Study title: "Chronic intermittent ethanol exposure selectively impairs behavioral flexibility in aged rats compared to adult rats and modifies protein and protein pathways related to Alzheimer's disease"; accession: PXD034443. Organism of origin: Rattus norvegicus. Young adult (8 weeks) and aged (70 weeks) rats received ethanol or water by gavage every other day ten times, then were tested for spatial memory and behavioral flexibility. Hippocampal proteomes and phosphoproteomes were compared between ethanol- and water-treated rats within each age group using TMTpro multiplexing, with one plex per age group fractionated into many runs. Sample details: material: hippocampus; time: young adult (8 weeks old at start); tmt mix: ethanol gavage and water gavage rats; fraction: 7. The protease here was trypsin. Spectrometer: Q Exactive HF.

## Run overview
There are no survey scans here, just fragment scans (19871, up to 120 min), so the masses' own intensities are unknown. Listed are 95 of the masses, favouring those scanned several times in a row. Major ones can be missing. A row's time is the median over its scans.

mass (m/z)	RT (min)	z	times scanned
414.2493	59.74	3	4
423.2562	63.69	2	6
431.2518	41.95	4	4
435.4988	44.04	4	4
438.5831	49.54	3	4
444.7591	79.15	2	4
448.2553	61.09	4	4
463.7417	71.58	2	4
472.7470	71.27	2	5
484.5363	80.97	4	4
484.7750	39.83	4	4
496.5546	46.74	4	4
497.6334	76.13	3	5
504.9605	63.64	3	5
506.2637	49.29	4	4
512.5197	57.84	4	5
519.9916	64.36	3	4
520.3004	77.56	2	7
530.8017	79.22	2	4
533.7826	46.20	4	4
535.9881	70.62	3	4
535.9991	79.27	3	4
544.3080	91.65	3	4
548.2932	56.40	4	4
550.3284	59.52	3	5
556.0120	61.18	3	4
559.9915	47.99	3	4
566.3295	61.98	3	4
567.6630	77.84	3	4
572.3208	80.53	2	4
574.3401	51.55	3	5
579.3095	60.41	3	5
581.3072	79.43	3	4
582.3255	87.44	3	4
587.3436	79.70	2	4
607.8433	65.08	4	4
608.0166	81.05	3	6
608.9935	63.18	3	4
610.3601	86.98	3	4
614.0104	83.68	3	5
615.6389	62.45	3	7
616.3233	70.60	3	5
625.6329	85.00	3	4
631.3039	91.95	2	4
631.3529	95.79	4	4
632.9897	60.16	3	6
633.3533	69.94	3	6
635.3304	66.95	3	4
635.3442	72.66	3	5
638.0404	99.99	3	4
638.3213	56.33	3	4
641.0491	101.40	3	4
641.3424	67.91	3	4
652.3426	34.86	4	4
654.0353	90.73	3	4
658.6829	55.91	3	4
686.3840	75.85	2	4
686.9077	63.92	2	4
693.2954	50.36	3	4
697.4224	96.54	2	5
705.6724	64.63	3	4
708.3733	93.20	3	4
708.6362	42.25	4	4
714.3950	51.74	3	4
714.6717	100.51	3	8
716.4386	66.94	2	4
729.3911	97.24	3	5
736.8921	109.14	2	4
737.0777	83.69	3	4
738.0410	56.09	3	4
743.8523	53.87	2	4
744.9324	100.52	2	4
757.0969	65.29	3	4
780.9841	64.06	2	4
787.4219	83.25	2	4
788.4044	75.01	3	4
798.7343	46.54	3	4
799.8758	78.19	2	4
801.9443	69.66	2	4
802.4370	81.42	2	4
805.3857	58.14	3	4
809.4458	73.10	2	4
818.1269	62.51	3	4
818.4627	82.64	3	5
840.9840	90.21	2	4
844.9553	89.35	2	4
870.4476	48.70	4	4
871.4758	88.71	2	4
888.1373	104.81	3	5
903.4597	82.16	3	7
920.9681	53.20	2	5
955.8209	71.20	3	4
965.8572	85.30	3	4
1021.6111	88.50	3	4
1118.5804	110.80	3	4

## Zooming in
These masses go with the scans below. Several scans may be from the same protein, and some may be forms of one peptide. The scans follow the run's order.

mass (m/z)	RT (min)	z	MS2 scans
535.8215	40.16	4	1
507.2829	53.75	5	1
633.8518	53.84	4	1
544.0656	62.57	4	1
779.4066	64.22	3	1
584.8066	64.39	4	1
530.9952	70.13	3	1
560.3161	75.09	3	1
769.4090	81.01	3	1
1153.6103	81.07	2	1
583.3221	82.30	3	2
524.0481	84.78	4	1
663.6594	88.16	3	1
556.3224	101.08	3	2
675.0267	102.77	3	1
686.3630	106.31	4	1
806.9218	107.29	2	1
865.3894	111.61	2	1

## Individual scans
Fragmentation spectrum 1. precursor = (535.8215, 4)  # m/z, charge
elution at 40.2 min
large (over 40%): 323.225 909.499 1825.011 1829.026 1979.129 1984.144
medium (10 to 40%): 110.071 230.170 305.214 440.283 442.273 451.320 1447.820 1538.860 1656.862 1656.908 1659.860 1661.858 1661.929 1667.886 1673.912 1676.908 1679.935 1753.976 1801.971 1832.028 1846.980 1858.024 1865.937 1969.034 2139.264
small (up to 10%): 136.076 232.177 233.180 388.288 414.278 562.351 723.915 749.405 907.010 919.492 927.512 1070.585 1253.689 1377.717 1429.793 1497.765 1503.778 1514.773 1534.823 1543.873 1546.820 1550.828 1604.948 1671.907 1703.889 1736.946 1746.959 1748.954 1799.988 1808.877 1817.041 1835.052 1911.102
Interpretation: not identified

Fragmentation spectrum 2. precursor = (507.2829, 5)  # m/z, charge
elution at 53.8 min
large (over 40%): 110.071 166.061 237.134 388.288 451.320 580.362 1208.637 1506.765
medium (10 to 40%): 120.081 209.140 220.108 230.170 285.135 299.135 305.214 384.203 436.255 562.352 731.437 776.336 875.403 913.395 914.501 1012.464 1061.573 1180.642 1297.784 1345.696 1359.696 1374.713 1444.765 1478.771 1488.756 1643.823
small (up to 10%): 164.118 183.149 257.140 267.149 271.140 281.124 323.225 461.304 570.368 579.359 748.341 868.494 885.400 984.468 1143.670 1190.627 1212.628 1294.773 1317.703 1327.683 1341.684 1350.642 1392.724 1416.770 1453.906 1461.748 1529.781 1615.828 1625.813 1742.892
Interpretation: VHFFTQDHK[TMTpro]PSNPLEK[TMTpro] (confidence 99%)
Ion assignments: 451.320 y1 +K[TMTpro], 580.362 y2 +E, 237.134 b2 +VH, 384.203 b3 +F, 875.403 b7, 1012.464 b8 +H, 1444.765 b9 +K[TMTpro], 1742.892 b12 +PSN, 562.352 y2-H2O, 209.140 a2, 984.468 a8, 1416.770 a9, 257.140 int(HF-CO), 281.124 int(PSN-H2O), 285.135 int(HF), 299.135 int(PSN), 570.368 int(HK[TMTpro]), 731.437 int(K[TMTpro]PSN), 110.071 Imm-H, 120.081 Imm-F, 305.214 intact tag

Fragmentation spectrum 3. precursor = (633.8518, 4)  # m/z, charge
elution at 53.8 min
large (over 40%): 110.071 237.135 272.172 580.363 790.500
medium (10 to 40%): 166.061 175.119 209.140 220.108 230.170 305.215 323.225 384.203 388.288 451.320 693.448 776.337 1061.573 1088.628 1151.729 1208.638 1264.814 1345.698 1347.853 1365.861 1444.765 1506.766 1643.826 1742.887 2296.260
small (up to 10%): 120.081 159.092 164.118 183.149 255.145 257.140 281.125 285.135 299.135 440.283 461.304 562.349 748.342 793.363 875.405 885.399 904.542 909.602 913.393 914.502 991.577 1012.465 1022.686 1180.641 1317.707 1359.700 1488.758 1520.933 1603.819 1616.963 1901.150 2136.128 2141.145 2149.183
Same neutral mass as scan 2, in a different charge state and at about the same time. Shared peaks include scan 2's b2, b3, b7, b8, b9, b12, y1 and y2.
Interpretation: VHFFTQDHK[TMTpro]PSNPLEK[TMTpro] (confidence 99%)
Ion assignments: 451.320 y1 +K[TMTpro], 580.363 y2 +E, 693.448 y3 +L, 790.500 y4 +P, 904.542 y5 +N, 991.577 y6 +S, 1088.628 y7 +P, 1520.933 y8 +K[TMTpro], 2149.183 y13, 2296.260 y14 +F, 237.135 b2 +VH, 384.203 b3 +F, 875.405 b7, 1012.465 b8 +H, 1444.765 b9 +K[TMTpro], 1742.887 b12 +PSN, 562.349 y2-H2O, 209.140 a2, 257.140 int(HF-CO), 281.125 int(PSN-H2O), 285.135 int(HF), 299.135 int(PSN), 110.071 Imm-H, 120.081 Imm-F, 305.215 intact tag

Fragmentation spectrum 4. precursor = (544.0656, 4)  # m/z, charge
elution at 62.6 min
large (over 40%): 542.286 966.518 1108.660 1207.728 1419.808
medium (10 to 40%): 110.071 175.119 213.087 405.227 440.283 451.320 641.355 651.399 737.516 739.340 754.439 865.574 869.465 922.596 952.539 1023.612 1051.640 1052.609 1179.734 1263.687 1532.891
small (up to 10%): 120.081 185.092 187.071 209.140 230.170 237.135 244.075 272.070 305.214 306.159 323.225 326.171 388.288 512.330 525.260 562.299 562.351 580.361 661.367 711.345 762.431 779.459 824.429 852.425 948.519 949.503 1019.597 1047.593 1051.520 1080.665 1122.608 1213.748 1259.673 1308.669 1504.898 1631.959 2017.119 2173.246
Interpretation: [TMTpro]-K[TMTpro]QGEGVPDLVHVMR (confidence 99%)
Ion assignments: 175.119 y1 +R, 306.159 y2 +M, 405.227 y3 +V, 542.286 y4 +H, 641.355 y5 +V, 754.439 y6 +L, 869.465 y7 +D, 966.518 y8 +P, 1122.608 y10 +GV, 1308.669 y12 +GE, 737.516 b1 +[TMTpro]-K[TMTpro], 865.574 b2 +Q, 922.596 b3 +G, 1051.640 b4 +E, 1108.660 b5 +G, 1207.728 b6 +V, 1419.808 b8 +PD, 1532.891 b9 +L, 1631.959 b10 +V, 525.260 y4-NH3, 1080.665 a5, 1179.734 a6, 1504.898 a9, 2173.246 precursor, 185.092 int(PD-CO), 187.071 int(GE), 209.140 int(VH-CO), 213.087 int(PD), 237.135 int(VH), 326.171 int(PDL), 562.299 int(PDLVH), 661.367 int(PDLVHV), 110.071 Imm-H, 305.214 intact tag

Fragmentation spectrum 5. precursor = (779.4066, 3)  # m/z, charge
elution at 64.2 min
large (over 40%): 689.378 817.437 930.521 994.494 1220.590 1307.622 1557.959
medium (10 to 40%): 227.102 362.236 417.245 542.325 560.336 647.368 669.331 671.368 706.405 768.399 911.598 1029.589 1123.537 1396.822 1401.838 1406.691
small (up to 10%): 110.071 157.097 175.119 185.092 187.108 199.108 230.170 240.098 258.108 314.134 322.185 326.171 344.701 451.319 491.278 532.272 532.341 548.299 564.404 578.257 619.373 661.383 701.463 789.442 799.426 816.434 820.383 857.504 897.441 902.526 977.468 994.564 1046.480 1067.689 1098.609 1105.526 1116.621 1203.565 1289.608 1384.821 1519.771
Interpretation: [TMTpro]-GPTEQLVSPEPEVHDIER (confidence 99%)
Ion assignments: 175.119 y1 +R, 417.245 y3 +IE, 532.272 y4 +D, 669.331 y5 +H, 768.399 y6 +V, 897.441 y7 +E, 994.494 y8 +P, 1123.537 y9 +E, 1220.590 y10 +P, 1307.622 y11 +S, 1406.691 y12 +V, 1519.771 y13 +L, 362.236 b1 +[TMTpro]-G, 560.336 b3 +PT, 689.378 b4 +E, 817.437 b5 +Q, 930.521 b6 +L, 1029.589 b7 +V, 1116.621 b8 +S, 977.468 y8-NH3, 1105.526 y9-H2O, 1203.565 y10-NH3, 1289.608 y11-H2O, 542.325 b3-H2O, 671.368 b4-H2O, 799.426 b5-H2O, 1098.609 b8-H2O, 532.341 a3, 661.383 a4, 789.442 a5, 902.526 a6, 157.097 int(SP-CO), 185.092 int(SP), 187.108 int(VS), 199.108 int(PT), 227.102 int(PE), 240.098 int(EQ-H2O), 258.108 int(EQ), 314.134 int(SPE), 326.171 int(PEV), 578.257 int(PEVHD), 110.071 Imm-H

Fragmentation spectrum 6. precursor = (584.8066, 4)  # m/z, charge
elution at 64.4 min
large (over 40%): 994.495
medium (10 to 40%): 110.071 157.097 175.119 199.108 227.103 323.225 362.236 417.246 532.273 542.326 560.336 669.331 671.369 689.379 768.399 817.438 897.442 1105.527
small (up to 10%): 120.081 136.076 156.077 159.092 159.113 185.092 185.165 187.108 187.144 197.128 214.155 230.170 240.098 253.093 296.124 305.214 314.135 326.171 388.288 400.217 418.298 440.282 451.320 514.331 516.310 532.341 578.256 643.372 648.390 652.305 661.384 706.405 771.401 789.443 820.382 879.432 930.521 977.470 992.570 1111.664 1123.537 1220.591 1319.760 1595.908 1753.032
The same neutral mass as scan 5, at another charge and at about the same time. Shared peaks include scan 5's y3, y4, y5, y6, y7, y8, y9 and y10.
Interpretation: [TMTpro]-GPTEQLVSPEPEVHDIER (confidence 99%)
Ion assignments: 175.119 y1 +R, 417.246 y3 +IE, 532.273 y4 +D, 669.331 y5 +H, 768.399 y6 +V, 897.442 y7 +E, 994.495 y8 +P, 1123.537 y9 +E, 1220.591 y10 +P, 362.236 b1 +[TMTpro]-G, 560.336 b3 +PT, 689.379 b4 +E, 817.438 b5 +Q, 930.521 b6 +L, 400.217 y3-NH3, 652.305 y5-NH3, 879.432 y7-H2O, 977.470 y8-NH3, 1105.527 y9-H2O, 542.326 b3-H2O, 671.369 b4-H2O, 532.341 a3, 661.384 a4, 789.443 a5, 157.097 int(SP-CO), 159.113 int(VS-CO), 185.092 int(SP), 187.108 int(VS), 199.108 int(PT), 227.103 int(PE), 253.093 int(HD), 296.124 int(SPE-H2O), 314.135 int(SPE), 326.171 int(PEV), 578.256 int(PEVHD), 110.071 Imm-H, 305.214 intact tag

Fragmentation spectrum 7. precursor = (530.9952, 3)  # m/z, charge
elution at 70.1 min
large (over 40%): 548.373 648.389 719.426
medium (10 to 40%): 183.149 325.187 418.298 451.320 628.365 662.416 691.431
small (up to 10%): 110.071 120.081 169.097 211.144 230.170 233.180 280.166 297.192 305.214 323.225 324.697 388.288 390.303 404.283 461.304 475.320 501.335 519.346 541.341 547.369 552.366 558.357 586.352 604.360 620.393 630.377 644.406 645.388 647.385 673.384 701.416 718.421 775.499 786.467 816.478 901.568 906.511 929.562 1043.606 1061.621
Interpretation: [TMTpro]-LTEAPLNPK[TMTpro] (confidence 99%)
Ion assignments: 451.320 y1 +K[TMTpro], 548.373 y2 +P, 662.416 y3 +N, 775.499 y4 +L, 418.298 b1 +[TMTpro]-L, 519.346 b2 +T, 648.389 b3 +E, 719.426 b4 +A, 816.478 b5 +P, 929.562 b6 +L, 1043.606 b7 +N, 644.406 y3-H2O, 645.388 y3-NH3, 501.335 b2-H2O, 630.377 b3-H2O, 701.416 b4-H2O, 390.303 a1, 620.393 a3, 691.431 a4, 901.568 a6, 169.097 int(AP), 183.149 int(PL-CO), 211.144 int(PL), 325.187 int(PLN), 305.214 intact tag

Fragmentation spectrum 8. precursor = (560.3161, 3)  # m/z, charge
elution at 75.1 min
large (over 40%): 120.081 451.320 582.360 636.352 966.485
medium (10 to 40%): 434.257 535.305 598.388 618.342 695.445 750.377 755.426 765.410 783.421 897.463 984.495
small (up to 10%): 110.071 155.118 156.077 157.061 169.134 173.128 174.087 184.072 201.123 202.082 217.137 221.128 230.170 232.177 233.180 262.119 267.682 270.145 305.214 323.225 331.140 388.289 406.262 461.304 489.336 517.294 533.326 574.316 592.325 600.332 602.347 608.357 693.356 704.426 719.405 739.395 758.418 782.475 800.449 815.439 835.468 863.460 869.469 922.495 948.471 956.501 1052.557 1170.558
Interpretation: [TMTpro]-ETTFNSIMK[TMTpro] (confidence 99%)
Ion assignments: 451.320 y1 +K[TMTpro], 582.360 y2 +M, 695.445 y3 +I, 782.475 y4 +S, 434.257 b1 +[TMTpro]-E, 535.305 b2 +T, 636.352 b3 +T, 783.421 b4 +F, 897.463 b5 +N, 984.495 b6 +S, 517.294 b2-H2O, 618.342 b3-H2O, 765.410 b4-H2O, 966.485 b6-H2O, 406.262 a1, 608.357 a3, 755.426 a4, 869.469 a5, 956.501 a6, 173.128 int(SI-CO), 174.087 int(NS-CO), 184.072 int(NS-H2O), 201.123 int(SI), 202.082 int(NS), 262.119 int(FN), 120.081 Imm-F, 305.214 intact tag

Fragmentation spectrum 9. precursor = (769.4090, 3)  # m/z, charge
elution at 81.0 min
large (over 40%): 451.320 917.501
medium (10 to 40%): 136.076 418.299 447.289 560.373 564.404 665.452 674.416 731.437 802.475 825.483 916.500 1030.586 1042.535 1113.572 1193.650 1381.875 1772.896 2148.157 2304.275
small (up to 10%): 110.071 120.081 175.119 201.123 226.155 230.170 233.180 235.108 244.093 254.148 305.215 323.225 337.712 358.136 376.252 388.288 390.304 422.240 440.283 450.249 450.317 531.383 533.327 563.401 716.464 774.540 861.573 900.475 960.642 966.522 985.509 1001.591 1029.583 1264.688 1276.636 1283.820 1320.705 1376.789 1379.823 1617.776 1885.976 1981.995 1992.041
Interpretation: [TMTpro]-AALNGADIYAGC[Carbamidomethyl]C[Carbamidomethyl]TLK[TMTpro] (confidence 99%)
Ion assignments: 451.320 y1 +K[TMTpro], 564.404 y2 +L, 665.452 y3 +T, 825.483 y4 +C[Carbamidomethyl], 985.509 y5 +C[Carbamidomethyl], 1042.535 y6 +G, 1113.572 y7 +A, 1276.636 y8 +Y, 376.252 b1 +[TMTpro]-A, 447.289 b2 +A, 560.373 b3 +L, 674.416 b4 +N, 731.437 b5 +G, 802.475 b6 +A, 917.501 b7 +D, 1030.586 b8 +I, 1193.650 b9 +Y, 1264.688 b10 +A, 900.475 b7-NH3, 235.108 int(YA), 244.093 int(GAD), 358.136 int(NGAD), 136.076 Imm-Y, 305.215 intact tag

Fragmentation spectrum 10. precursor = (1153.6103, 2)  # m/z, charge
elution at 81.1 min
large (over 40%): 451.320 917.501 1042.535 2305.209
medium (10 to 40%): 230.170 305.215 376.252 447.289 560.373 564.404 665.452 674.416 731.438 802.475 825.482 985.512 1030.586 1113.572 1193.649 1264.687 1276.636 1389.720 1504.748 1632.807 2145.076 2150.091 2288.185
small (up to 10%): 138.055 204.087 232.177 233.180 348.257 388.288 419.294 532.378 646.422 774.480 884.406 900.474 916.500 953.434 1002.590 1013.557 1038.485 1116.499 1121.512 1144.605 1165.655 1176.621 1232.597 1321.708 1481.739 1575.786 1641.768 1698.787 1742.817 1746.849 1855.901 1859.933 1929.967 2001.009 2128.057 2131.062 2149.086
Same neutral mass as scan 9, at another charge and at about the same time. Shared peaks include that scan's y1, y2, y3, y4, y5, y6, y7 and y8.
Interpretation: [TMTpro]-AALNGADIYAGC[Carbamidomethyl]C[Carbamidomethyl]TLK[TMTpro] (confidence 99%)
Ion assignments: 451.320 y1 +K[TMTpro], 564.404 y2 +L, 665.452 y3 +T, 825.482 y4 +C[Carbamidomethyl], 985.512 y5 +C[Carbamidomethyl], 1042.535 y6 +G, 1113.572 y7 +A, 1276.636 y8 +Y, 1389.720 y9 +I, 1504.748 y10 +D, 1575.786 y11 +A, 1632.807 y12 +G, 1746.849 y13 +N, 1859.933 y14 +L, 376.252 b1 +[TMTpro]-A, 447.289 b2 +A, 560.373 b3 +L, 674.416 b4 +N, 731.438 b5 +G, 802.475 b6 +A, 917.501 b7 +D, 1030.586 b8 +I, 1193.649 b9 +Y, 1264.687 b10 +A, 1321.708 b11 +G, 1481.739 b12 +C[Carbamidomethyl], 1641.768 b13 +C[Carbamidomethyl], 1742.817 b14 +T, 1855.901 b15 +L, 900.474 b7-NH3, 1013.557 b8-NH3, 1176.621 b9-NH3, 348.257 a1, 419.294 a2, 532.378 a3, 646.422 a4, 774.480 a6, 1002.590 a8, 1165.655 a9, 1144.605 precursor-H2O^2, 305.215 intact tag

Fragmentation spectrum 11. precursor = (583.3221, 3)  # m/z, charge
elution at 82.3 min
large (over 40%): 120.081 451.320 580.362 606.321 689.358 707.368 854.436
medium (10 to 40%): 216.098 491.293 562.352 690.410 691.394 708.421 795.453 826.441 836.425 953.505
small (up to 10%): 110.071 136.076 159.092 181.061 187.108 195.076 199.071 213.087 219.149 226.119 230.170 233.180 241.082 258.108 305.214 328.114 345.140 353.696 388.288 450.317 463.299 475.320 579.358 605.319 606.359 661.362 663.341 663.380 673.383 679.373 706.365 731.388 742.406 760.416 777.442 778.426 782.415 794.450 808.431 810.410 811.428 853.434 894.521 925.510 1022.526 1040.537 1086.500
Interpretation: [TMTpro]-WDTFVSQEK[TMTpro] (confidence 99%)
Ion assignments: 451.320 y1 +K[TMTpro], 580.362 y2 +E, 708.421 y3 +Q, 795.453 y4 +S, 894.521 y5 +V, 491.293 b1 +[TMTpro]-W, 606.321 b2 +D, 707.368 b3 +T, 854.436 b4 +F, 953.505 b5 +V, 1040.537 b6 +S, 562.352 y2-H2O, 690.410 y3-H2O, 691.394 y3-NH3, 777.442 y4-H2O, 778.426 y4-NH3, 689.358 b3-H2O, 836.425 b4-H2O, 1022.526 b6-H2O, 463.299 a1, 679.373 a3, 826.441 a4, 925.510 a5, 187.108 int(VS), 216.098 int(SQ), 258.108 int(QE), 345.140 int(SQE), 120.081 Imm-F, 159.092 Imm-W, 305.214 intact tag

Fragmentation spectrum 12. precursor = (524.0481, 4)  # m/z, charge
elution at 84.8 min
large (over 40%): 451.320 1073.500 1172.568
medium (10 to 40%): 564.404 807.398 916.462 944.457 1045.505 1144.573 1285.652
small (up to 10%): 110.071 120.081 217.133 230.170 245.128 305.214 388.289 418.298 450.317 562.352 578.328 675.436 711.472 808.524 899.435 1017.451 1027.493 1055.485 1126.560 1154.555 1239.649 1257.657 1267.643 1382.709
Interpretation: [TMTpro]-LC[Carbamidomethyl]NDHEVLPFIK[TMTpro] (confidence 99%)
Ion assignments: 451.320 y1 +K[TMTpro], 564.404 y2 +I, 711.472 y3 +F, 808.524 y4 +P, 418.298 b1 +[TMTpro]-L, 578.328 b2 +C[Carbamidomethyl], 807.398 b4 +ND, 944.457 b5 +H, 1073.500 b6 +E, 1172.568 b7 +V, 1285.652 b8 +L, 1382.709 b9 +P, 1055.485 b6-H2O, 1154.555 b7-H2O, 1267.643 b8-H2O, 916.462 a5, 1045.505 a6, 1144.573 a7, 1257.657 a8, 217.133 int(PF-CO), 245.128 int(PF), 110.071 Imm-H, 120.081 Imm-F, 305.214 intact tag

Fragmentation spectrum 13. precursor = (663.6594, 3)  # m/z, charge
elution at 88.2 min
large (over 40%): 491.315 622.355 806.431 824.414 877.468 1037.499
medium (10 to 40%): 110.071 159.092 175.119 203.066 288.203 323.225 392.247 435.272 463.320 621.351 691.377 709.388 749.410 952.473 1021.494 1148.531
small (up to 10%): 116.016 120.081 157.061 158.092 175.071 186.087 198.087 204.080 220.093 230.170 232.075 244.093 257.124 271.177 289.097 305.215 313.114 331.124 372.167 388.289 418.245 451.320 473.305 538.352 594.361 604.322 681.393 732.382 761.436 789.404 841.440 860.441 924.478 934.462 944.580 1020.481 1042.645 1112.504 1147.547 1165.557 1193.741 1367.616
Interpretation: [TMTpro]-SVMSDQC[Carbamidomethyl]AGQWFLR (confidence 99%)
Ion assignments: 175.119 y1 +R, 288.203 y2 +L, 435.272 y3 +F, 621.351 y4 +W, 749.410 y5 +Q, 806.431 y6 +G, 877.468 y7 +A, 1037.499 y8 +C[Carbamidomethyl], 1165.557 y9 +Q, 1367.616 y11 +SD, 392.247 b1 +[TMTpro]-S, 491.315 b2 +V, 622.355 b3 +M, 709.388 b4 +S, 824.414 b5 +D, 952.473 b6 +Q, 1112.504 b7 +C[Carbamidomethyl], 158.092 y1-NH3, 271.177 y2-NH3, 418.245 y3-NH3, 604.322 y4-NH3, 732.382 y5-NH3, 789.404 y6-NH3, 860.441 y7-NH3, 1020.481 y8-NH3, 1148.531 y9-NH3, 473.305 b2-H2O, 691.377 b4-H2O, 934.462 b6-H2O, 463.320 a2, 594.361 a3, 681.393 a4, 924.478 a6, 175.071 int(SD-CO), 186.087 int(GQ), 203.066 int(SD), 204.080 int(C[Carbamidomethyl]A-CO), 232.075 int(C[Carbamidomethyl]A), 244.093 int(DQ), 257.124 int(AGQ), 289.097 int(QC[Carbamidomethyl]), 313.114 int(SDQ-H2O), 331.124 int(SDQ), 372.167 int(GQW), 120.081 Imm-F, 159.092 Imm-W, 305.215 intact tag

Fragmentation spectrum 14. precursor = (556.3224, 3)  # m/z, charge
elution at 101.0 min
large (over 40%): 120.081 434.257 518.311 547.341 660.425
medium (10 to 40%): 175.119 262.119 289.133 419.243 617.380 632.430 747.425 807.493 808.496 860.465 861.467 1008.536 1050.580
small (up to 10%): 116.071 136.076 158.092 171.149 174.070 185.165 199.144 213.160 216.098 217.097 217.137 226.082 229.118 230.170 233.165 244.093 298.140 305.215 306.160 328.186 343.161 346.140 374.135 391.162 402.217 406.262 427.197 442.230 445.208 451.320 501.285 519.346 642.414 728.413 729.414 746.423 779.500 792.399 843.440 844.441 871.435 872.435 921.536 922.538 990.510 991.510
Interpretation: [TMTpro]-ELLFNEVVIMR (confidence 99%)
Ion assignments: 175.119 y1 +R, 306.160 y2 +M, 419.243 y3 +I, 518.311 y4 +V, 617.380 y5 +V, 746.423 y6 +E, 860.465 y7 +N, 434.257 b1 +[TMTpro]-E, 547.341 b2 +L, 660.425 b3 +L, 807.493 b4 +F, 921.536 b5 +N, 1050.580 b6 +E, 158.092 y1-NH3, 289.133 y2-NH3, 402.217 y3-NH3, 501.285 y4-NH3, 728.413 y6-H2O, 843.440 y7-NH3, 990.510 y8-NH3, 642.414 b3-H2O, 406.262 a1, 519.346 a2, 632.430 a3, 779.500 a4, 171.149 int(VV-CO), 185.165 int(VI-CO), 199.144 int(VV), 213.160 int(VI), 216.098 int(NE-CO), 226.082 int(NE-H2O), 229.118 int(EV), 244.093 int(NE), 262.119 int(FN), 328.186 int(EVV), 343.161 int(NEV), 391.162 int(FNE), 442.230 int(NEVV), 120.081 Imm-F, 305.215 intact tag

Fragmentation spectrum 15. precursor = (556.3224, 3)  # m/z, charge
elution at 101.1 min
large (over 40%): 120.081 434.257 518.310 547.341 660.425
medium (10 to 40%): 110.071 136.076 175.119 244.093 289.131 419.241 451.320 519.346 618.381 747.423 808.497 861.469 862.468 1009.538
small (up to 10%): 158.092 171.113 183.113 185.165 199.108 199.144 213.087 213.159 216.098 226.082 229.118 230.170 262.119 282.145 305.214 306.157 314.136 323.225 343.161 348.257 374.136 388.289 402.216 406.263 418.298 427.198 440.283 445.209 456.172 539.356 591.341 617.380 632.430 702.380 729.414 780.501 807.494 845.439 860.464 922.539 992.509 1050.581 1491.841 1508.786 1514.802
The same precursor as scan 14 and at about the same time. Shared peaks include scan 14's b4, b6, y1, y2, y3, y4, y5 and y7.
Interpretation: [TMTpro]-ELLFNEVVIMR (confidence 99%)
Ion assignments: 175.119 y1 +R, 306.157 y2 +M, 419.241 y3 +I, 518.310 y4 +V, 617.380 y5 +V, 860.464 y7 +NE, 434.257 b1 +[TMTpro]-E, 547.341 b2 +L, 660.425 b3 +L, 807.494 b4 +F, 1050.581 b6 +NE, 158.092 y1-NH3, 289.131 y2-NH3, 402.216 y3-NH3, 406.263 a1, 519.346 a2, 632.430 a3, 185.165 int(VI-CO), 199.144 int(VV), 213.159 int(VI), 216.098 int(NE-CO), 226.082 int(NE-H2O), 229.118 int(EV), 244.093 int(NE), 262.119 int(FN), 343.161 int(NEV), 120.081 Imm-F, 305.214 intact tag

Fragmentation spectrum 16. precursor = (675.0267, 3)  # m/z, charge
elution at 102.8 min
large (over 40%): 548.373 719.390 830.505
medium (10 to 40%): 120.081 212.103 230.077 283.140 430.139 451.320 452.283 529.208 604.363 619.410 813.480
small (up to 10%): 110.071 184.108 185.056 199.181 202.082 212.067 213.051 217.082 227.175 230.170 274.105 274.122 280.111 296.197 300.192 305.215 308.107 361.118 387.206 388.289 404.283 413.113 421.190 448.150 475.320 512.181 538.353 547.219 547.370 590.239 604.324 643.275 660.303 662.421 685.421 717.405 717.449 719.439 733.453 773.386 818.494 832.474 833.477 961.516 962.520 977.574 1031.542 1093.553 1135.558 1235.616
Interpretation: DNMSVILIC[Carbamidomethyl]FPNAPK[TMTpro] (confidence 99%)
Ion assignments: 451.320 y1 +K[TMTpro], 548.373 y2 +P, 619.410 y3 +A, 733.453 y4 +N, 830.505 y5 +P, 977.574 y6 +F, 230.077 b2 +DN, 361.118 b3 +M, 448.150 b4 +S, 547.219 b5 +V, 660.303 b6 +I, 773.386 b7 +L, 813.480 y5-NH3, 212.067 b2-H2O, 213.051 b2-NH3, 430.139 b4-H2O, 529.208 b5-H2O, 643.275 b6-NH3, 202.082 a2, 184.108 int(PN-CO), 199.181 int(IL-CO), 212.103 int(PN), 227.175 int(IL), 274.122 int(IC[Carbamidomethyl]), 280.111 int(C[Carbamidomethyl]F-CO), 283.140 int(PNA), 300.192 int(SVI), 308.107 int(C[Carbamidomethyl]F), 387.206 int(LIC[Carbamidomethyl]), 421.190 int(IC[Carbamidomethyl]F), 120.081 Imm-F, 305.215 intact tag

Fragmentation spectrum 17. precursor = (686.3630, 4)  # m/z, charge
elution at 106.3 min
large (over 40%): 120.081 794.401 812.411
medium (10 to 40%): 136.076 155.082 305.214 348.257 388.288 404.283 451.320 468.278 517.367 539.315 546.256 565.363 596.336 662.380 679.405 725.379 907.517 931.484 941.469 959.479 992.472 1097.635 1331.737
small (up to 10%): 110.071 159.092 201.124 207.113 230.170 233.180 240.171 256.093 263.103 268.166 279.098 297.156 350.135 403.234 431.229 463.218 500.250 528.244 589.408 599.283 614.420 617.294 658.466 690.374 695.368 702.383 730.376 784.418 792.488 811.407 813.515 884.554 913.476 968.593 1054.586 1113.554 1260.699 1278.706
Interpretation: [TMTpro]-YAGESFPGIYDALFDINNK[TMTpro] (confidence 99%)
Ion assignments: 451.320 y1 +K[TMTpro], 565.363 y2 +N, 679.405 y3 +N, 792.488 y4 +I, 907.517 y5 +D, 1054.586 y6 +F, 468.278 b1 +[TMTpro]-Y, 539.315 b2 +A, 596.336 b3 +G, 725.379 b4 +E, 812.411 b5 +S, 959.479 b6 +F, 1113.554 b8 +PG, 662.380 y3-NH3, 794.401 b5-H2O, 941.469 b6-H2O, 784.418 a5, 931.484 a6, 155.082 int(PG), 263.103 int(FD), 268.166 int(PGI), 279.098 int(YD), 350.135 int(YDA), 431.229 int(PGIY), 463.218 int(IYDA), 546.256 int(PGIYD), 617.294 int(PGIYDA), 120.081 Imm-F, 136.076 Imm-Y, 305.214 intact tag

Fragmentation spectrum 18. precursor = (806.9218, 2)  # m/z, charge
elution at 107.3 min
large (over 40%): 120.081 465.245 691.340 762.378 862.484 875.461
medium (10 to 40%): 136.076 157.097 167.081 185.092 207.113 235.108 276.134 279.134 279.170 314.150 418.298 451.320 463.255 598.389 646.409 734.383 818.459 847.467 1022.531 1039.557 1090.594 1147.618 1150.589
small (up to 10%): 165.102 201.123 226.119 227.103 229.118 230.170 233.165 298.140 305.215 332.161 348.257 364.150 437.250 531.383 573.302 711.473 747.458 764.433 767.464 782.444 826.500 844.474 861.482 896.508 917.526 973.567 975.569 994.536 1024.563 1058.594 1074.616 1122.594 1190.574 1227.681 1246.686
Interpretation: [TMTpro]-C[Carbamidomethyl]PEALFQPSFL (confidence 65%); alternatively [TMTpro]-C[Carbamidomethyl]PEAIFQPSFL (confidence 30%)
Leucine and isoleucine cannot be told apart here.
Ion assignments (best match): 279.170 y2 +FL, 463.255 y4 +PS, 465.245 b1 +[TMTpro]-C[Carbamidomethyl], 691.340 b3 +PE, 762.378 b4 +A, 875.461 b5 +L, 1022.531 b6 +F, 1150.589 b7 +Q, 573.302 y5-H2O, 437.250 a1, 734.383 a4, 847.467 a5, 994.536 a6, 1122.594 a7, 157.097 int(PS-CO), 167.081 int(PS-H2O), 185.092 int(PS), 207.113 int(SF-CO), 226.119 int(QP), 227.103 int(PE), 235.108 int(SF), 276.134 int(FQ), 298.140 int(PEA), 314.150 int(PSF-H2O), 332.161 int(PSF), 120.081 Imm-F, 305.215 intact tag

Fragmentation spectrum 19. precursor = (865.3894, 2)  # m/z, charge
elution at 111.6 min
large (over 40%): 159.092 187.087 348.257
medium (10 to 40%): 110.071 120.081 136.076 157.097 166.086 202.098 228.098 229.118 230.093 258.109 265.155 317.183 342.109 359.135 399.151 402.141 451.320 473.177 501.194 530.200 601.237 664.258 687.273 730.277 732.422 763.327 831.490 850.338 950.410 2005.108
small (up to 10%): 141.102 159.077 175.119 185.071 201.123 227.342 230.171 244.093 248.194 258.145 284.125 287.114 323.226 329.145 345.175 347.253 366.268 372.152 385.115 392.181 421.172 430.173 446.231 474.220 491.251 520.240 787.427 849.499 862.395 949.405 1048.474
Interpretation: unknown

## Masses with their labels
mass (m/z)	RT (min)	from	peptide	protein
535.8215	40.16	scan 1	unknown	-
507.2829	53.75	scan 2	VHFFTQDHK[TMTpro]PSNPLEK[TMTpro]	Ppm1a
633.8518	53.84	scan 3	VHFFTQDHK[TMTpro]PSNPLEK[TMTpro]	Ppm1a
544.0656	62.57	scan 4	[TMTpro]-K[TMTpro]QGEGVPDLVHVMR	Ppm1a
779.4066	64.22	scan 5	[TMTpro]-GPTEQLVSPEPEVHDIER	Ppm1a
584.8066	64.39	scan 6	[TMTpro]-GPTEQLVSPEPEVHDIER	Ppm1a
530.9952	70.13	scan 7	[TMTpro]-LTEAPLNPK[TMTpro]	Actb (or a close relative)
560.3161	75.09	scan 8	[TMTpro]-ETTFNSIMK[TMTpro]	Actb (or a close relative)
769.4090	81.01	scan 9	[TMTpro]-AALNGADIYAGC[Carbamidomethyl]C[Carbamidomethyl]TLK[TMTpro]	Hnrnpll
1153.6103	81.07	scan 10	[TMTpro]-AALNGADIYAGC[Carbamidomethyl]C[Carbamidomethyl]TLK[TMTpro]	Hnrnpll
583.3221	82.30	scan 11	[TMTpro]-WDTFVSQEK[TMTpro]	Ak5
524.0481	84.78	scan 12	[TMTpro]-LC[Carbamidomethyl]NDHEVLPFIK[TMTpro]	Hnrnpll
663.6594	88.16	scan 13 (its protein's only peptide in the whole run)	[TMTpro]-SVMSDQC[Carbamidomethyl]AGQWFLR	Gba2 (rests on one peptide)
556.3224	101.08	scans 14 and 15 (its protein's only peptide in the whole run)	[TMTpro]-ELLFNEVVIMR	Pak5 (rests on one peptide)
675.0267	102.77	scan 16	DNMSVILIC[Carbamidomethyl]FPNAPK[TMTpro]	Ppm1a
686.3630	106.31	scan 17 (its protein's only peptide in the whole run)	[TMTpro]-YAGESFPGIYDALFDINNK[TMTpro]	Folh1 (rests on one peptide)
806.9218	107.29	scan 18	[TMTpro]-C[Carbamidomethyl]PEALFQPSFL (I or L uncertain)	Actb (or a close relative)
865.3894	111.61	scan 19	unknown	-

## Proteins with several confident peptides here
- Scans 2, 3, 4, 5, 6 and 16: 4 peptides of Protein phosphatase 1A (Ppm1a, P20650). These scans cover residues 157-172, 209-226, 282-296 and 322-335 of its 382 residues.
- Scans 7, 8 and 18: 3 peptides of Actin, cytoplasmic 1 (Actb, P60711). These scans cover residues 105-113, 257-267 and 276-284 of its 375 residues. Each could also come from a close relative.
- Scans 9, 10 and 12: 2 peptides of Heterogeneous nuclear ribonucleoprotein L-like (Hnrnpll, A0ABK0M262). These scans cover residues 272-287 and 522-533 of its 591 residues.